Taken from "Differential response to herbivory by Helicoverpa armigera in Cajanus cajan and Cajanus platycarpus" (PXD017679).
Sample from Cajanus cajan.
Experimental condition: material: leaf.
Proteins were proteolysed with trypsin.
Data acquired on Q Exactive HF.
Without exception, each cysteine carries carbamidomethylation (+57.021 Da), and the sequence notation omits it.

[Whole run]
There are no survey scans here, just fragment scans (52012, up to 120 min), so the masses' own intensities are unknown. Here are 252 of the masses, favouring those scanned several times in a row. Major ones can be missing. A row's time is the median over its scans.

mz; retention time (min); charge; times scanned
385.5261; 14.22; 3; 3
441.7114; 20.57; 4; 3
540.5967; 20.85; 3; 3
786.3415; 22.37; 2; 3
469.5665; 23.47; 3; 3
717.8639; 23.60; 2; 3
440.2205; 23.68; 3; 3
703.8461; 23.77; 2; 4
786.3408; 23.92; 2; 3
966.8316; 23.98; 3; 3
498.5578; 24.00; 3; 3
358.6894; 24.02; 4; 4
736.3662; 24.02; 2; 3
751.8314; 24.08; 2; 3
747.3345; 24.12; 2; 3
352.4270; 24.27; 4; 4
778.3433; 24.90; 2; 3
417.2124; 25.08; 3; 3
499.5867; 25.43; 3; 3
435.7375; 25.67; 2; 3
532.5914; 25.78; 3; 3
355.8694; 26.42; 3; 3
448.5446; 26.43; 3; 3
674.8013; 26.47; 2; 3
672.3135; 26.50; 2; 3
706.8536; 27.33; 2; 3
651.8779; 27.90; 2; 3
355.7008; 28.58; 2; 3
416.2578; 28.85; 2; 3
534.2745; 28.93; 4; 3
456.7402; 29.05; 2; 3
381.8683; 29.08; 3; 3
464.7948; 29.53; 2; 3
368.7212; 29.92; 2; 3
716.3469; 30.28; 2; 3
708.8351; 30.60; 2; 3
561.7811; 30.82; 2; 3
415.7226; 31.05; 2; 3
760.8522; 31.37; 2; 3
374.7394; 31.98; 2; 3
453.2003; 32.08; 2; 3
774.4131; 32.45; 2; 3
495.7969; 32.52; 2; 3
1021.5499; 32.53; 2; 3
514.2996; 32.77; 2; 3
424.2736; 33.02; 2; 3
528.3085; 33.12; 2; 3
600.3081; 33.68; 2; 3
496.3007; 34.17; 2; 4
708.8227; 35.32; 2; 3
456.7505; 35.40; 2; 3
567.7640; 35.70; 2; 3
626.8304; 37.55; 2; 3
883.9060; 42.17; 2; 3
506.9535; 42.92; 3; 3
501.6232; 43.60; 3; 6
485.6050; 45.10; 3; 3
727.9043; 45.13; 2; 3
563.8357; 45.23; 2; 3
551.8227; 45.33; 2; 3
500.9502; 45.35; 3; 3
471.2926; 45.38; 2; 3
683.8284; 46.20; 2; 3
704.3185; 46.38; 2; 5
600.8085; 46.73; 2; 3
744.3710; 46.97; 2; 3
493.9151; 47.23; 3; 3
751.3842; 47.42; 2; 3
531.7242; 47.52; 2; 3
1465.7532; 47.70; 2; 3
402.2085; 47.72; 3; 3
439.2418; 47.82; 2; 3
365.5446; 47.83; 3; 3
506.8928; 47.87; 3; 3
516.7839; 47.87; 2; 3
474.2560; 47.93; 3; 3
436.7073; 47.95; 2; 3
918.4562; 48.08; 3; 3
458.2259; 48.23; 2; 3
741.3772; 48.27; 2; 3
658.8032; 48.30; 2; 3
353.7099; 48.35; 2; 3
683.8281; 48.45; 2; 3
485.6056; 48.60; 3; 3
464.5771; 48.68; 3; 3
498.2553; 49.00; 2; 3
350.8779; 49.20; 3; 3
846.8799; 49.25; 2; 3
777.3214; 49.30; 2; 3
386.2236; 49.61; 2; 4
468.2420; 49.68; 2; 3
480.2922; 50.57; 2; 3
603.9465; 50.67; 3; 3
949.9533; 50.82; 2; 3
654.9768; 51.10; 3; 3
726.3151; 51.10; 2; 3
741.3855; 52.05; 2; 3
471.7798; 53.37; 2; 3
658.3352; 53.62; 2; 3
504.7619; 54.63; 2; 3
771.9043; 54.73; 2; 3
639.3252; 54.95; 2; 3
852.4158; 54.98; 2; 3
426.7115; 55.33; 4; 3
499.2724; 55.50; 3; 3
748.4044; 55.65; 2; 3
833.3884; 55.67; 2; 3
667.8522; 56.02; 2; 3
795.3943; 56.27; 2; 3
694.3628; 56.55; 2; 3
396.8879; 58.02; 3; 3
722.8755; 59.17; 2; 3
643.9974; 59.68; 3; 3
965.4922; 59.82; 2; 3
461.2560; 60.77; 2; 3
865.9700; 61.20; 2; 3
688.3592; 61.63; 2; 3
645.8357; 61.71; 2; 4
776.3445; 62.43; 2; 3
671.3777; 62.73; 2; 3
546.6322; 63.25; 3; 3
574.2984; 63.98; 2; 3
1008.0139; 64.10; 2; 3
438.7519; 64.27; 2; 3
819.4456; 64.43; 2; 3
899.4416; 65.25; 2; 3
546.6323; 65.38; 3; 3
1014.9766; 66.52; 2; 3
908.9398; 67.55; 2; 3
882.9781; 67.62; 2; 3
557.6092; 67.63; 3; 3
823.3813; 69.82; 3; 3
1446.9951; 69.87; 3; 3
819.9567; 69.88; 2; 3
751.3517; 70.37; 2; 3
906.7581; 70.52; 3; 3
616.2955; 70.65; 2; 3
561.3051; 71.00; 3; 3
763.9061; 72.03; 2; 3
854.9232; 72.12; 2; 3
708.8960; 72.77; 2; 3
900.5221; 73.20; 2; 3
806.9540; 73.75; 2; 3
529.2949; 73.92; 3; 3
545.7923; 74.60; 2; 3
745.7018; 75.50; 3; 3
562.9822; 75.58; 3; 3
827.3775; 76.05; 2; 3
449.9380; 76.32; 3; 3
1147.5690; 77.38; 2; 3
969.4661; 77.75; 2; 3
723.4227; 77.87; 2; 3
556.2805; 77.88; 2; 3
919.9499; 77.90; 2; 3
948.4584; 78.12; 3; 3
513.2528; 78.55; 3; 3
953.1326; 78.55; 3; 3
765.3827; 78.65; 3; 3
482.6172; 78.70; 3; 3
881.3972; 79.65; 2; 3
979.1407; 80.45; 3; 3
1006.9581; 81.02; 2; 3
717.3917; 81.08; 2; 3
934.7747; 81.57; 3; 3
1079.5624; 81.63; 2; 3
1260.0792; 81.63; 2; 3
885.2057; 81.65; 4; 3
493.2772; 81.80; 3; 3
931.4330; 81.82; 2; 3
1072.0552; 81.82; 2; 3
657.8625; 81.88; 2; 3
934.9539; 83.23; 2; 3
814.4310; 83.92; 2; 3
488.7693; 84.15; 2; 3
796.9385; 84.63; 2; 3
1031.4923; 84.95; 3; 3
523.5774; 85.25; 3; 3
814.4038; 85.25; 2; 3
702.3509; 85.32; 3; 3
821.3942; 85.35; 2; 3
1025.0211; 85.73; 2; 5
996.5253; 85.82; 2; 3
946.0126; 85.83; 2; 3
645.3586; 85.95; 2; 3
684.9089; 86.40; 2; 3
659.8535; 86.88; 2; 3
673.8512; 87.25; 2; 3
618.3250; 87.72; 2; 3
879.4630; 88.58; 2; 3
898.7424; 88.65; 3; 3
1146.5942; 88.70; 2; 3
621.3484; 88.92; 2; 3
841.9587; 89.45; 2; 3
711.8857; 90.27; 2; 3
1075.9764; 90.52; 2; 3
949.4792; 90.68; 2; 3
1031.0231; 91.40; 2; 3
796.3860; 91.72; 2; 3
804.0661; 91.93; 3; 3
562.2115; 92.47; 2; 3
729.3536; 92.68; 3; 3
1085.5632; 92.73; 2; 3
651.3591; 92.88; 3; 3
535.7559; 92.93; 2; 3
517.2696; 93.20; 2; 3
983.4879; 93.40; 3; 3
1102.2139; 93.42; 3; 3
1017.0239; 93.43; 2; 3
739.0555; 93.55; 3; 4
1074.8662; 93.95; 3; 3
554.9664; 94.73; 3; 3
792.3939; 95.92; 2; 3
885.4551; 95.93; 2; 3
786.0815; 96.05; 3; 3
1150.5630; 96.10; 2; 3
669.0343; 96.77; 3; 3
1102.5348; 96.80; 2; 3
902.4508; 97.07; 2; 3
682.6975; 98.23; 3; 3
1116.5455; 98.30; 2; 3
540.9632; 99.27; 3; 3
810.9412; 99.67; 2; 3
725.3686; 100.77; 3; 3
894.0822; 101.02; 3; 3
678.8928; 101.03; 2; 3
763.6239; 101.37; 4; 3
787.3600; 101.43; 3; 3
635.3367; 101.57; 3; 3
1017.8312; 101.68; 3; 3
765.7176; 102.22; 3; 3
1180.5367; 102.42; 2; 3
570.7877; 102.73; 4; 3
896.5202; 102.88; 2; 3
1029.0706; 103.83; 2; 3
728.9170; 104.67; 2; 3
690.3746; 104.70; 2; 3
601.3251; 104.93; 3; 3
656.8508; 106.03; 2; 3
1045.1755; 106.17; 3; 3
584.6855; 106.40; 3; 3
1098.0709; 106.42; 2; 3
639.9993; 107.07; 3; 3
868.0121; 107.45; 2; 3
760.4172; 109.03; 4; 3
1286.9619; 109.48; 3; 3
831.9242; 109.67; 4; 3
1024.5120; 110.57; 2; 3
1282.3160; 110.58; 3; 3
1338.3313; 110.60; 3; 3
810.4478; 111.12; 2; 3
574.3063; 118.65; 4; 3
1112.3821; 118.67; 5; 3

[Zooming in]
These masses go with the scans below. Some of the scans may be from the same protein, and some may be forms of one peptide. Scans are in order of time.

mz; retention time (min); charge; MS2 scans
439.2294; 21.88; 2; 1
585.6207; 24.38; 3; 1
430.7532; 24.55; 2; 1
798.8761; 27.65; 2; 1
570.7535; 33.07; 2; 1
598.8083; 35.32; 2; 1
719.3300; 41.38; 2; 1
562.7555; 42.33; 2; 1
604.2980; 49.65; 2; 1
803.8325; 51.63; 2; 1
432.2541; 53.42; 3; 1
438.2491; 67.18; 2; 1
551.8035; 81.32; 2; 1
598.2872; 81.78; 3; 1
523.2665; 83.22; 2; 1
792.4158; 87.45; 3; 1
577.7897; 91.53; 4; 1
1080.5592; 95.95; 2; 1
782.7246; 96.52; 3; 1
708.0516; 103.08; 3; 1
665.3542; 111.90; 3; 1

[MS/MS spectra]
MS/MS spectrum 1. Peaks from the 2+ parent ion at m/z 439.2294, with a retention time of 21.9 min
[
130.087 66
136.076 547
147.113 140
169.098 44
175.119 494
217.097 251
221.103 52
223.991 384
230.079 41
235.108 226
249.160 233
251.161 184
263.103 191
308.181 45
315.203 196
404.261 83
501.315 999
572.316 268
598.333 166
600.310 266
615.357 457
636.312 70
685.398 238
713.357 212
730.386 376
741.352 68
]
Candidate sequences:
  FDNPTKR - very strong, 99%
Peak assignments:
- 175.119: y1
- 404.261: y3
- 501.315: y4
- 251.161: y4++
- 615.357: y5
- 308.181: y5++
- 730.386: y6
- 263.103: b2
- 598.333: y5-NH3
- 713.357: y6-NH3
- 235.108: a2
- 230.079: int DN

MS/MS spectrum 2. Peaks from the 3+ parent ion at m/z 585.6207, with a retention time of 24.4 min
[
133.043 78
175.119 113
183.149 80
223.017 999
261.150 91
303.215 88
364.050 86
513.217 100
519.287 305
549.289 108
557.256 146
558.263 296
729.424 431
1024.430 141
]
Candidate sequences:
  TGRPHCEADPLSEKR as its M+2 isotope - strong, 90%
Peak assignments:
- 175.119: y1
- 303.215: y2
- 519.287: y4
- 729.424: y6
- 549.289: b5
- 1024.430: b9
- 133.043: imm. C(cam)

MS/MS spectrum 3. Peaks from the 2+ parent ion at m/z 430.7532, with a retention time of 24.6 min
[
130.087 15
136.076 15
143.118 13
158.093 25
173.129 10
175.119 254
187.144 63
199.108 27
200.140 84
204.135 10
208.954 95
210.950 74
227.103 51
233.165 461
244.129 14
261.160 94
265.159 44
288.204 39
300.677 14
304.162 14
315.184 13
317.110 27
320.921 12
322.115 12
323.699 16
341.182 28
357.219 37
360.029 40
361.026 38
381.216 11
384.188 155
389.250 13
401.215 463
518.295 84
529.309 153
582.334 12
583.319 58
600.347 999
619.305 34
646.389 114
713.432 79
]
Candidate sequences:
  FIAKPER - very strong, 99%
Peak assignments:
- 175.119: y1
- 304.162: y2
- 401.215: y3
- 529.309: y4
- 265.159: y4++
- 600.347: y5
- 300.677: y5++
- 713.432: y6
- 357.219: y6++
- 261.160: b2
- 158.093: y1-NH3
- 384.188: y3-NH3
- 582.334: y5-H2O
- 583.319: y5-NH3
- 233.165: a2
- 199.108: int PE-CO
- 200.140: int AK
- 227.103: int PE

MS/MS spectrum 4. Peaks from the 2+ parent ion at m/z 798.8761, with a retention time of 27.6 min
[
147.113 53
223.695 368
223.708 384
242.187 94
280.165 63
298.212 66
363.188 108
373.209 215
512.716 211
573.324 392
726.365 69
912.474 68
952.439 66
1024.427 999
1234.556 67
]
Candidate sequences:
  TGRPHCEADPLSEK - weak, 60%
  something else - weak, 40%
Peak assignments:
- 147.113: y1
- 363.188: y3
- 573.324: y5
- 1024.427: b9
- 512.716: b9++
- 1234.556: b11

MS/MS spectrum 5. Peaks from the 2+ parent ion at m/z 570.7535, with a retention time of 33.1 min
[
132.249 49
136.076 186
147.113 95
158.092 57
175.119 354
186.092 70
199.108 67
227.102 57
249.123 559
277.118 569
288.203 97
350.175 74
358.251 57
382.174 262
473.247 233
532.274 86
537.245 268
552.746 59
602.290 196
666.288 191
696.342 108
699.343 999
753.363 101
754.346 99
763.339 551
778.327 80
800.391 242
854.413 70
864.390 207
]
Candidate sequences:
  FETPETM[Oxidation]NR - very strong, 99%
Peak assignments:
- 175.119: y1
- 537.245: y4
- 666.288: y5
- 763.339: y6
- 382.174: y6++
- 864.390: y7
- 277.118: b2
- 158.092: y1-NH3
- 473.247: y4-CH4SO
- 602.290: y5-CH4SO
- 699.343: y6-CH4SO
- 800.391: y7-CH4SO
- 249.123: a2
- 350.175: a3
- 199.108: int TP
- 227.102: int PE

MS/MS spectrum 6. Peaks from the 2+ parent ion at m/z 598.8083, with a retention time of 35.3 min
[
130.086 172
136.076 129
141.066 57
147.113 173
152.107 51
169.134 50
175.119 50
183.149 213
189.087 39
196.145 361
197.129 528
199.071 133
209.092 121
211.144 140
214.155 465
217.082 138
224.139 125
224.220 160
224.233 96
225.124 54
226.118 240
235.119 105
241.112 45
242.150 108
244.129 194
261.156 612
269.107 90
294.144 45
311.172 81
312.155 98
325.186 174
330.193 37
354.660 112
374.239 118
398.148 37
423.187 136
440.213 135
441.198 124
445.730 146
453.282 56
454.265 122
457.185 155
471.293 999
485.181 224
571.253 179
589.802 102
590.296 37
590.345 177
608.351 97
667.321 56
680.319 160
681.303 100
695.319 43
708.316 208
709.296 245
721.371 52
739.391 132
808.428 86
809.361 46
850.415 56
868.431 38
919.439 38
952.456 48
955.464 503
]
Candidate sequences:
  QLSEMHPINK - very strong, 99%
Peak assignments:
- 147.113: y1
- 261.156: y2
- 374.239: y3
- 471.293: y4
- 608.351: y5
- 739.391: y6
- 868.431: y7
- 955.464: y8
- 242.150: b2
- 130.086: y1-NH3
- 244.129: y2-NH3
- 453.282: y4-H2O
- 454.265: y4-NH3
- 850.415: y7-H2O
- 224.139: b2-H2O
- 225.124: b2-NH3
- 311.172: b3-H2O
- 312.155: b3-NH3
- 440.213: b4-H2O
- 441.198: b4-NH3
- 571.253: b5-H2O
- 708.316: b6-H2O
- 709.296: b6-NH3
- 354.660: b6-H2O++
- 919.439: b8-NH3
- 214.155: a2
- 589.802: p-H2O++
- 590.296: p-NH3++
- 183.149: int PI-CO
- 189.087: int SE-CO
- 199.071: int SE-H2O
- 211.144: int PI
- 217.082: int SE
- 235.119: int HP
- 241.112: int MH-CO
- 269.107: int MH
- 325.186: int PIN
- 398.148: int EMH
- 485.181: int SEMH

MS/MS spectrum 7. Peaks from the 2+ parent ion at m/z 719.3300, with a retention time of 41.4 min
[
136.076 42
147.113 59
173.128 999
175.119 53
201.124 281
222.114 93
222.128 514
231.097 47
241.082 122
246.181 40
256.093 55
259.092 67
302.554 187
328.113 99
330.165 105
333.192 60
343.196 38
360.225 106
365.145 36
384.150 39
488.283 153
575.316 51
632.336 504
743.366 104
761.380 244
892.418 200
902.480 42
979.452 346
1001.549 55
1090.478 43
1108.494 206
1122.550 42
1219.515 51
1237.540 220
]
Candidate sequences:
  SIEESMEGSGANVK - very strong, 99%
Peak assignments:
- 147.113: y1
- 246.181: y2
- 360.225: y3
- 488.283: y5
- 575.316: y6
- 632.336: y7
- 761.380: y8
- 892.418: y9
- 979.452: y10
- 1108.494: y11
- 1237.540: y12
- 201.124: b2
- 330.165: b3
- 343.196: y3-NH3
- 743.366: y8-H2O
- 1090.478: y11-H2O
- 173.128: a2
- 231.097: int EE-CO
- 241.082: int EE-H2O
- 259.092: int EE

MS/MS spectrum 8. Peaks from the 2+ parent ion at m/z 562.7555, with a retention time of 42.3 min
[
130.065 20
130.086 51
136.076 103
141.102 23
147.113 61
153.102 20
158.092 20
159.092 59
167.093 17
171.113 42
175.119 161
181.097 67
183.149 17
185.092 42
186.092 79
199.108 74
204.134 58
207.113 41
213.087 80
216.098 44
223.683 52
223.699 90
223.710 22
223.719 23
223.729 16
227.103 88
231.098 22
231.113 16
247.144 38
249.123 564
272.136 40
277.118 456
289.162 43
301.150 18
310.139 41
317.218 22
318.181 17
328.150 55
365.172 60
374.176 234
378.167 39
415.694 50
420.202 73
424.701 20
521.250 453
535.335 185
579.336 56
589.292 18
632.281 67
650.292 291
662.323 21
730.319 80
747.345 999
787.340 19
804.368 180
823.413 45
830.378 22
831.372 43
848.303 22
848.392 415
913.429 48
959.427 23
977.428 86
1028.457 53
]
Relative to scan 5, the neutral mass is about 16.00 Da lighter. Shared peaks include scan 5's b2 and y1. Moved by the same mass, divided by the ion's charge: that scan's y4 to 521.250, y5 to 650.292, y6 to 747.345, y6++ to 374.176, y7 to 848.392.
Candidate sequences:
  FETPETMNR - very strong, 99%
Peak assignments:
- 175.119: y1
- 289.162: y2
- 420.202: y3
- 521.250: y4
- 650.292: y5
- 747.345: y6
- 374.176: y6++
- 848.392: y7
- 424.701: y7++
- 977.428: y8
- 277.118: b2
- 378.167: b3
- 158.092: y1-NH3
- 272.136: y2-NH3
- 632.281: y5-H2O
- 730.319: y6-NH3
- 365.172: y6-H2O++
- 830.378: y7-H2O
- 831.372: y7-NH3
- 415.694: y7-H2O++
- 959.427: y8-H2O
- 249.123: a2
- 171.113: int TP-CO
- 181.097: int TP-H2O
- 199.108: int TP
- 213.087: int ET-H2O
- 227.103: int PE
- 231.098: int ET
- 310.139: int ETP-H2O
- 328.150: int ETP

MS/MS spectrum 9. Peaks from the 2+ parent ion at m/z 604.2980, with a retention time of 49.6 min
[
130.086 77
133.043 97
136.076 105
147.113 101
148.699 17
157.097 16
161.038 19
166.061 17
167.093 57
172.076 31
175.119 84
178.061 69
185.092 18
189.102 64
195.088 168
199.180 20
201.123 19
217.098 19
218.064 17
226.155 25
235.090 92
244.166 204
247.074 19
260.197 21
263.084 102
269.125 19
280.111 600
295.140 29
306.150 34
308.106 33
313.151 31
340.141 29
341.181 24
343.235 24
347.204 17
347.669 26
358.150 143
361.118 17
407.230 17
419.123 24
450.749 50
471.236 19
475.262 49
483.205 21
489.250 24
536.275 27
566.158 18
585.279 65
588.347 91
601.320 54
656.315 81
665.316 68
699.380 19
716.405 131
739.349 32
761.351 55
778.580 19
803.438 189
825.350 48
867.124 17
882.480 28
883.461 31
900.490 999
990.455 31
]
Candidate sequences:
  CFPSQLQATR - very strong, 99%
Peak assignments:
- 175.119: y1
- 347.204: y3
- 475.262: y4
- 588.347: y5
- 716.405: y6
- 803.438: y7
- 900.490: y8
- 450.749: y8++
- 308.106: b2
- 699.380: y6-NH3
- 882.480: y8-H2O
- 883.461: y8-NH3
- 133.043: a1
- 280.111: a2
- 157.097: int PS-CO
- 185.092: int PS
- 295.140: int PSQ-H2O
- 313.151: int PSQ
Likely also present: GHYLNATAGTCEEM[Oxidation]IK (3+, m/z 604.27): y1 147.113, b2 195.088, y2 260.197, b3 358.150, y3 407.230, b4 471.236, y4 536.275, b5 585.279, b6 656.315, y5 665.316, y6 825.350

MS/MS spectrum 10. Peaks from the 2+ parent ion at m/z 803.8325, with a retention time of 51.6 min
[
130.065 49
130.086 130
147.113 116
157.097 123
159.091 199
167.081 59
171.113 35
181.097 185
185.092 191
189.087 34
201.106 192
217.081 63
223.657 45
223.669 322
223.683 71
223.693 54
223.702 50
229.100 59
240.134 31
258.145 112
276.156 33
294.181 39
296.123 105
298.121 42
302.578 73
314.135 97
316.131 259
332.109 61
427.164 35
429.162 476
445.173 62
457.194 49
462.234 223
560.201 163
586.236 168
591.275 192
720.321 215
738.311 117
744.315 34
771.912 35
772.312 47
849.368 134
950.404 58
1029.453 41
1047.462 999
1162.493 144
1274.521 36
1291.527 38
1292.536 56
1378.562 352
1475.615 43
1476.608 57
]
Candidate sequences:
  MPSEDPTEEEWEK - very strong, 99%
Peak assignments:
- 147.113: y1
- 276.156: y2
- 462.234: y3
- 591.275: y4
- 720.321: y5
- 849.368: y6
- 950.404: y7
- 1047.462: y8
- 1162.493: y9
- 1291.527: y10
- 1378.562: y11
- 1475.615: y12
- 738.311: y12++
- 229.100: b2
- 316.131: b3
- 445.173: b4
- 560.201: b5
- 130.086: y1-NH3
- 258.145: y2-H2O
- 1029.453: y8-H2O
- 298.121: b3-H2O
- 427.164: b4-H2O
- 201.106: a2
- 157.097: int PS-CO
- 167.081: int PS-H2O
- 185.092: int PS
- 189.087: int SE-CO
- 217.081: int SE
- 296.123: int PSE-H2O
- 314.135: int PSE
- 332.109: int SED
- 429.162: int PSED
- 457.194: int PTEE
- 586.236: int PTEEE
- 772.312: int PTEEEW
- 159.091: imm. W
- 1292.536: y10 13C
- 1476.608: y12 13C

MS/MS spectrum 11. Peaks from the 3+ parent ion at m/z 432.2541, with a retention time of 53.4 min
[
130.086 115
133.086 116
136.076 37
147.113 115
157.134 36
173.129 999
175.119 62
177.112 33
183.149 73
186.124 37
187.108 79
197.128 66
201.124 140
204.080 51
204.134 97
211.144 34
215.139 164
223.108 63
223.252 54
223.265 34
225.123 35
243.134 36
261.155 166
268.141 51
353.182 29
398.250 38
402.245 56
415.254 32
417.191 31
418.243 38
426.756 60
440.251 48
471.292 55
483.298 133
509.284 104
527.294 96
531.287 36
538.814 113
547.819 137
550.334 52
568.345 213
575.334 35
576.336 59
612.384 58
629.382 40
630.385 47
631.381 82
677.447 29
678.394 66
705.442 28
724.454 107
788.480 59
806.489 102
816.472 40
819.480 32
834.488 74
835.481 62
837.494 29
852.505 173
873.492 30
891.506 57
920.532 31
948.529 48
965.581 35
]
Candidate sequences:
  SLELQRPPLGGK - very strong, 99%
Peak assignments:
- 147.113: y1
- 204.134: y2
- 261.155: y3
- 471.292: y5
- 568.345: y6
- 724.454: y7
- 852.505: y8
- 426.756: y8++
- 965.581: y9
- 483.298: y9++
- 547.819: y10++
- 201.124: b2
- 130.086: y1-NH3
- 186.124: y2-H2O
- 187.108: y2-NH3
- 835.481: y8-NH3
- 418.243: y8-NH3++
- 538.814: y10-H2O++
- 173.129: a2
- 183.149: int PL-CO
- 211.144: int PL
- 215.139: int LE-CO
- 225.123: int LE-H2O
- 243.134: int LE
- 398.250: int LQR
- 527.294: int ELQR

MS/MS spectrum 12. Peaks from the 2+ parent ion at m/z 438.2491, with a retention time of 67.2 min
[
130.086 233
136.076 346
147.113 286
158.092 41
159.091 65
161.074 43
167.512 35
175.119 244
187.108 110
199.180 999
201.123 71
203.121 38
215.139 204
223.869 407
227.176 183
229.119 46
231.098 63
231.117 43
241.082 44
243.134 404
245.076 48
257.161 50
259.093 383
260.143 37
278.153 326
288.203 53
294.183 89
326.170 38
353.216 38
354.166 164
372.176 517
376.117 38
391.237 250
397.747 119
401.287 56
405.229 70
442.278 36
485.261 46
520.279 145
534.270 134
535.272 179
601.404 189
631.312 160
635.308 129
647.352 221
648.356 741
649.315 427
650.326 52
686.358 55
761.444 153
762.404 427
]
Candidate sequences:
  LLEELMK - very strong, 99%
Peak assignments:
- 147.113: y1
- 278.153: y2
- 391.237: y3
- 520.279: y4
- 762.404: y6
- 227.176: b2
- 485.261: b4
- 130.086: y1-NH3
- 260.143: y2-H2O
- 631.312: y5-H2O
- 199.180: a2
- 354.166: int LEE-H2O
- 372.176: int LEE

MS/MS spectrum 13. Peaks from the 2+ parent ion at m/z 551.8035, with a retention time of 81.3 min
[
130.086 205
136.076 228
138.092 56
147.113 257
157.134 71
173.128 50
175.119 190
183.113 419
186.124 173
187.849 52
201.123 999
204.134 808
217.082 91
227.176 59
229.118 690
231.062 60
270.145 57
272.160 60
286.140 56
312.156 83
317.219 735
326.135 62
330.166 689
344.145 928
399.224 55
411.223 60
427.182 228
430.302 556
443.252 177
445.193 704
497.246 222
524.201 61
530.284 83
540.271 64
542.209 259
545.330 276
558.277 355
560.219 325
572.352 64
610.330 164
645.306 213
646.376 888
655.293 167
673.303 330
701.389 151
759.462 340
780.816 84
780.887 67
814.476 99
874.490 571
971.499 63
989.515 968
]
Candidate sequences:
  IDDITDLLGK - very strong, 99%
Peak assignments:
- 147.113: y1
- 204.134: y2
- 317.219: y3
- 430.302: y4
- 545.330: y5
- 646.376: y6
- 759.462: y7
- 874.490: y8
- 989.515: y9
- 229.118: b2
- 344.145: b3
- 558.277: b5
- 673.303: b6
- 130.086: y1-NH3
- 186.124: y2-H2O
- 971.499: y9-H2O
- 326.135: b3-H2O
- 540.271: b5-H2O
- 655.293: b6-H2O
- 201.123: a2
- 530.284: a5
- 645.306: a6
- 217.082: int TD
- 227.176: int LL
- 231.062: int DD
- 312.156: int DIT-H2O
- 330.166: int DIT
- 399.224: int DLLG
- 443.252: int ITDL
- 445.193: int DDIT

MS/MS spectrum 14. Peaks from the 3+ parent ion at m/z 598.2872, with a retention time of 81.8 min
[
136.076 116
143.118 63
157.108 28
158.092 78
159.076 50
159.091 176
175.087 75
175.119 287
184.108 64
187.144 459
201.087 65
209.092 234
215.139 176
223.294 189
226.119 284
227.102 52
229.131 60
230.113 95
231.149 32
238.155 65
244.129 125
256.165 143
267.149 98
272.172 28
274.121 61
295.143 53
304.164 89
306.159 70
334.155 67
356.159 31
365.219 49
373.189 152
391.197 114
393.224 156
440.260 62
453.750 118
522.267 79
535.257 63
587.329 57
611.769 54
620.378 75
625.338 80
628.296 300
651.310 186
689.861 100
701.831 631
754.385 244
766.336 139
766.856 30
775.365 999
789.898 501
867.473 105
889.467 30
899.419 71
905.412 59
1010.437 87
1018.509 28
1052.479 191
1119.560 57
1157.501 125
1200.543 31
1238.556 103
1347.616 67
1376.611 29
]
Candidate sequences:
  DKFFWFRDEEFAR - very strong, 99%
Peak assignments:
- 175.119: y1
- 393.224: y3
- 522.267: y4
- 651.310: y5
- 766.336: y6
- 535.257: y8++
- 628.296: y9++
- 701.831: y10++
- 775.365: y11++
- 244.129: b2
- 391.197: b3
- 157.108: y1-H2O
- 158.092: y1-NH3
- 229.131: y2-NH3
- 905.412: y7-NH3
- 1052.479: y8-NH3
- 1238.556: y9-NH3
- 766.856: y11-NH3++
- 226.119: b2-H2O
- 227.102: b2-NH3
- 373.189: b3-H2O
- 267.149: int FF-CO
- 295.143: int FF
- 306.159: int FW-CO
- 334.155: int FW
- 159.091: imm. W

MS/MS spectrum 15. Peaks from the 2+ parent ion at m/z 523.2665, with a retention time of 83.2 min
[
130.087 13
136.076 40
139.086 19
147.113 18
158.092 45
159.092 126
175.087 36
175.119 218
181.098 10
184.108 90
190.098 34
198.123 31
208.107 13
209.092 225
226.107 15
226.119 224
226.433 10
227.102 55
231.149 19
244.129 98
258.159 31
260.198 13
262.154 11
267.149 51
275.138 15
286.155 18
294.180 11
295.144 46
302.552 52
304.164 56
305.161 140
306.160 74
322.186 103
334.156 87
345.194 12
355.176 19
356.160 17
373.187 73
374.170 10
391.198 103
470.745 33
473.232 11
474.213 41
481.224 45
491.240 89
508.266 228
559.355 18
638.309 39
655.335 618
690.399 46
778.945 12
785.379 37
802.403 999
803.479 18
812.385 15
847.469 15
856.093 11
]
Against scan 14, the neutral mass is about 747.32 Da lighter. Recurring here: that scan's b2, b3 and y1.
Candidate sequences:
  DKFFWFR - very strong, 99%
Peak assignments:
- 175.119: y1
- 322.186: y2
- 508.266: y3
- 655.335: y4
- 802.403: y5
- 244.129: b2
- 391.198: b3
- 158.092: y1-NH3
- 305.161: y2-NH3
- 491.240: y3-NH3
- 638.309: y4-NH3
- 785.379: y5-NH3
- 226.119: b2-H2O
- 227.102: b2-NH3
- 373.187: b3-H2O
- 374.170: b3-NH3
- 267.149: int FF-CO
- 295.144: int FF
- 306.160: int FW-CO
- 334.156: int FW
- 481.224: int FFW
- 159.092: imm. W

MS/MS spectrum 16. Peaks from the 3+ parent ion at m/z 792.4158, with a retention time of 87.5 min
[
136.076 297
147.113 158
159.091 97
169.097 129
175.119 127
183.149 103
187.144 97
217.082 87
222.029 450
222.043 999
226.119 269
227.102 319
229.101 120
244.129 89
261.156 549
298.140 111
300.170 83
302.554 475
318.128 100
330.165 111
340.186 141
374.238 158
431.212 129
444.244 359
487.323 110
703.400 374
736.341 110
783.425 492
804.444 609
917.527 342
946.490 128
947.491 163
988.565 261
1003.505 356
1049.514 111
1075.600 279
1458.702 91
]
Candidate sequences:
  SKLDPEIYGPAESAITSEIINK - very strong, 99%
Peak assignments:
- 147.113: y1
- 261.156: y2
- 374.238: y3
- 487.323: y4
- 703.400: y6
- 804.444: y7
- 917.527: y8
- 988.565: y9
- 1075.600: y10
- 444.244: b4
- 783.425: b7
- 946.490: b8
- 1003.505: b9
- 1458.702: b14
- 244.129: y2-NH3
- 300.170: y5-NH3++
- 169.097: int PA
- 217.082: int ES
- 226.119: int GPA
- 227.102: int PE
- 298.140: int PAE
- 318.128: int TSE
- 330.165: int SEI
- 340.186: int PEI
- 431.212: int ITSE
- 136.076: imm. Y

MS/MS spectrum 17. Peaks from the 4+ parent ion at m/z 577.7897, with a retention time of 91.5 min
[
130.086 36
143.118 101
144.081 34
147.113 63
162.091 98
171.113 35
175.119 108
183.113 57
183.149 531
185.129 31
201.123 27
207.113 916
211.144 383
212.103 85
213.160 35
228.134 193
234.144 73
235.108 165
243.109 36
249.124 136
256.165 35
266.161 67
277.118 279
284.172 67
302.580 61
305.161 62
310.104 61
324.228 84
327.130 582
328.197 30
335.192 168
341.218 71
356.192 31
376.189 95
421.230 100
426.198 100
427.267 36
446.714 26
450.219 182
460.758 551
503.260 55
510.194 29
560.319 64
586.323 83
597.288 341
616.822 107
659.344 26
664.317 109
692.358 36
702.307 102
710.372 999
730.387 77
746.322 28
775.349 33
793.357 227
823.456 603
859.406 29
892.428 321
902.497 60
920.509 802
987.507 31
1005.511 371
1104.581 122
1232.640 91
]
Candidate sequences: no reliable match

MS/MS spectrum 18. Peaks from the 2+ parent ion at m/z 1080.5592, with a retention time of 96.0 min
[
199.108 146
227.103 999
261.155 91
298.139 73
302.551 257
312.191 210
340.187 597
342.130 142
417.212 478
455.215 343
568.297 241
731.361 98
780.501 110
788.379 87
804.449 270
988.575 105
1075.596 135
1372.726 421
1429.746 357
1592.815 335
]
Relative to scan 16, this peptide measures about 215.12 Da lighter. Recurring here: that scan's y2, y7, y9 and y10. Moved by the same mass: that scan's b7 to 568.297 (b5 here), b8 to 731.361 (b6 here), b9 to 788.379 (b7 here).
Candidate sequences:
  LDPEIYGPAESAITSEIINK - strong, 90%
Peak assignments:
- 261.155: y2
- 804.449: y7
- 988.575: y9
- 1075.596: y10
- 1372.726: y13
- 1429.746: y14
- 1592.815: y15
- 455.215: b4
- 568.297: b5
- 731.361: b6
- 788.379: b7
- 199.108: int PE-CO
- 227.103: int PE
- 298.139: int PAE
- 340.187: int PEI
- 342.130: int DPE

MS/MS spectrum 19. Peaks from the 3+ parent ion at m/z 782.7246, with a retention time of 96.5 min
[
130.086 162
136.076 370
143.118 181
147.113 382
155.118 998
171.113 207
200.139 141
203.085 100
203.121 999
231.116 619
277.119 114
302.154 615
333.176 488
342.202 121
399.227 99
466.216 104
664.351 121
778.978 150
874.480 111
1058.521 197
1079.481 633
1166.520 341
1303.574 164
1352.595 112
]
Candidate sequences:
  VMAVLDILSTHSPDEEYIGEK - strong, 90%
Peak assignments:
- 147.113: y1
- 333.176: y3
- 1079.481: y9
- 1166.520: y10
- 1303.574: y11
- 1058.521: y19++
- 231.116: b2
- 302.154: b3
- 130.086: y1-NH3
- 203.121: a2
- 143.118: int AV-CO
- 171.113: int AV
- 203.085: int MA
- 342.202: int LDI
- 136.076: imm. Y

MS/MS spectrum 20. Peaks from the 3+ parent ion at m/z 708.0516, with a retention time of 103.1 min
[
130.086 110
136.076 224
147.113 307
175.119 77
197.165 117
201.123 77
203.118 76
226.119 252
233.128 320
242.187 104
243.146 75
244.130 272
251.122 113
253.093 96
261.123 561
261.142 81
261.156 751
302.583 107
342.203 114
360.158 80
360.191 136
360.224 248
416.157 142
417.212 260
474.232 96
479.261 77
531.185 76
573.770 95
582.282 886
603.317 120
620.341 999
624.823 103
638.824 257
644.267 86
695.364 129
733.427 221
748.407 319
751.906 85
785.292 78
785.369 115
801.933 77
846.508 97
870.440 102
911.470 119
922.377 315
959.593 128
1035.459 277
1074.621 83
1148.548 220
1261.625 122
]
Candidate sequences:
  KLFMLDYHDILLPYVNK - very strong, 99%
Peak assignments:
- 147.113: y1
- 261.156: y2
- 360.224: y3
- 620.341: y5
- 733.427: y6
- 846.508: y7
- 959.593: y8
- 1074.621: y9
- 801.933: y13++
- 242.187: b2
- 748.407: b6
- 911.470: b7
- 582.282: b9++
- 638.824: b10++
- 695.364: b11++
- 751.906: b12++
- 130.086: y1-NH3
- 243.146: y2-H2O
- 244.130: y2-NH3
- 603.317: y5-NH3
- 573.770: b9-NH3++
- 233.128: int PY-CO
- 253.093: int HD
- 261.123: int PY
- 342.203: int DIL
- 360.158: int MLD
- 360.191: int PYV
- 416.157: int DYH
- 474.232: int PYVN
- 479.261: int HDIL
- 531.185: int DYHD
- 136.076: imm. Y

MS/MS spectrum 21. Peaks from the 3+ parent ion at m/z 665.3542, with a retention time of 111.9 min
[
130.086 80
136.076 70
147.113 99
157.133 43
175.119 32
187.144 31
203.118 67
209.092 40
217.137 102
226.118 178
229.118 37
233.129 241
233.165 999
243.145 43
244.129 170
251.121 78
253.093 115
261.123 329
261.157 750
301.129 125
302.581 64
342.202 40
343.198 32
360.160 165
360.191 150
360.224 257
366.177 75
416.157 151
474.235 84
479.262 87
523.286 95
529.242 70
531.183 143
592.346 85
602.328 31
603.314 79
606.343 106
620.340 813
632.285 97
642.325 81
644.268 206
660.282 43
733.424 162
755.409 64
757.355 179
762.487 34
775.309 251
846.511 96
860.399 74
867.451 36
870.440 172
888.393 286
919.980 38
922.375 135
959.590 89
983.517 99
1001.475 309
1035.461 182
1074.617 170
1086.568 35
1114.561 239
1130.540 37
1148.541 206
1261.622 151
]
Against scan 20, the neutral mass is about 128.09 Da lighter. Recurring here: scan 20's y1, y3, y5, y6, y7, y8 and y9.
Candidate sequences:
  LFMLDYHDILLPYVNK - very strong, 99%
Peak assignments:
- 147.113: y1
- 360.224: y3
- 523.286: y4
- 620.340: y5
- 733.424: y6
- 846.511: y7
- 959.590: y8
- 1074.617: y9
- 606.343: y10++
- 261.157: b2
- 1035.461: b8
- 1148.541: b9
- 1261.622: b10
- 867.451: b14++
- 130.086: y1-NH3
- 243.145: y2-H2O
- 244.129: y2-NH3
- 343.198: y3-NH3
- 603.314: y5-NH3
- 1130.540: b9-H2O
- 233.165: a2
- 229.118: int LD
- 233.129: int PY-CO
- 253.093: int HD
- 261.123: int PY
- 301.129: int YH
- 342.202: int DIL
- 360.160: int MLD
- 360.191: int PYV
- 366.177: int HDI
- 416.157: int DYH
- 474.235: int PYVN
- 479.262: int HDIL
- 529.242: int LDYH
- 531.183: int DYHD
- 136.076: imm. Y

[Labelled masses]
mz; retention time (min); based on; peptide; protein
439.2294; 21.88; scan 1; FDNPTKR; Lipoxygenase (A0A151TMJ6)
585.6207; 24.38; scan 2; TGRPHCEADPLSEKR as its M+2 isotope; Lipoxygenase (A0A151TMJ6)
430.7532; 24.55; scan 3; FIAKPER; Lipoxygenase (A0A151TMJ6)
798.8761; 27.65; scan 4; TGRPHCEADPLSEK (uncertain); Lipoxygenase (A0A151TMJ6), if the peptide is right
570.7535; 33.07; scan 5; FETPETM[Oxidation]NR; Lipoxygenase (A0A151TMJ6)
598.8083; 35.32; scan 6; QLSEMHPINK; Lipoxygenase (A0A151TMJ6)
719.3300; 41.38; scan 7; SIEESMEGSGANVK; Translocation protein SEC63 isogeny (A0A151R9V4)
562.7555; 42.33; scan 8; FETPETMNR; Lipoxygenase (A0A151TMJ6)
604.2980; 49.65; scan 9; CFPSQLQATR; Lipoxygenase (A0A151TMJ6)
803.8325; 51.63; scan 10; MPSEDPTEEEWEK; Lipoxygenase (A0A151TMJ6)
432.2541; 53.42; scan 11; SLELQRPPLGGK; Lipoxygenase (A0A151TMJ6)
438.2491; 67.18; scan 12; LLEELMK; Translocation protein SEC63 isogeny (A0A151R9V4)
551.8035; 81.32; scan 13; IDDITDLLGK; Lipoxygenase (A0A151TMJ6)
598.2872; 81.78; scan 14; DKFFWFRDEEFAR; Lipoxygenase (A0A151TMJ6)
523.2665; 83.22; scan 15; DKFFWFR; Lipoxygenase (A0A151TMJ6)
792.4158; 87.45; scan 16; SKLDPEIYGPAESAITSEIINK; Lipoxygenase (A0A151TMJ6)
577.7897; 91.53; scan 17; unknown; -
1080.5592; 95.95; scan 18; LDPEIYGPAESAITSEIINK; Lipoxygenase (A0A151TMJ6)
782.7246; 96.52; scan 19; VMAVLDILSTHSPDEEYIGEK; Lipoxygenase (A0A151TMJ6)
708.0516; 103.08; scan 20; KLFMLDYHDILLPYVNK; Lipoxygenase (A0A151TMJ6)
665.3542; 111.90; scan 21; LFMLDYHDILLPYVNK; Lipoxygenase (A0A151TMJ6)

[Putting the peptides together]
- Scans 1, 2, 3, 5, 6, 8, 9, 10, 11, 13, 14, 15, 16, 18, 19, 20 and 21: 16 peptides of Lipoxygenase (KK1_021867, A0A151TMJ6). These scans cover residues 96-105, 196-202, 259-270, 280-294, 389-410, 431-452, 468-484, 580-589, 779-798 and 803-833 of its 904 residues. Scan 4 may belong here too.
- Scans 7 and 12: 2 peptides of Translocation protein SEC63 isogeny (KK1_039359, A0A151R9V4). These scans cover residues 336-342 and 537-550 of its 685 residues.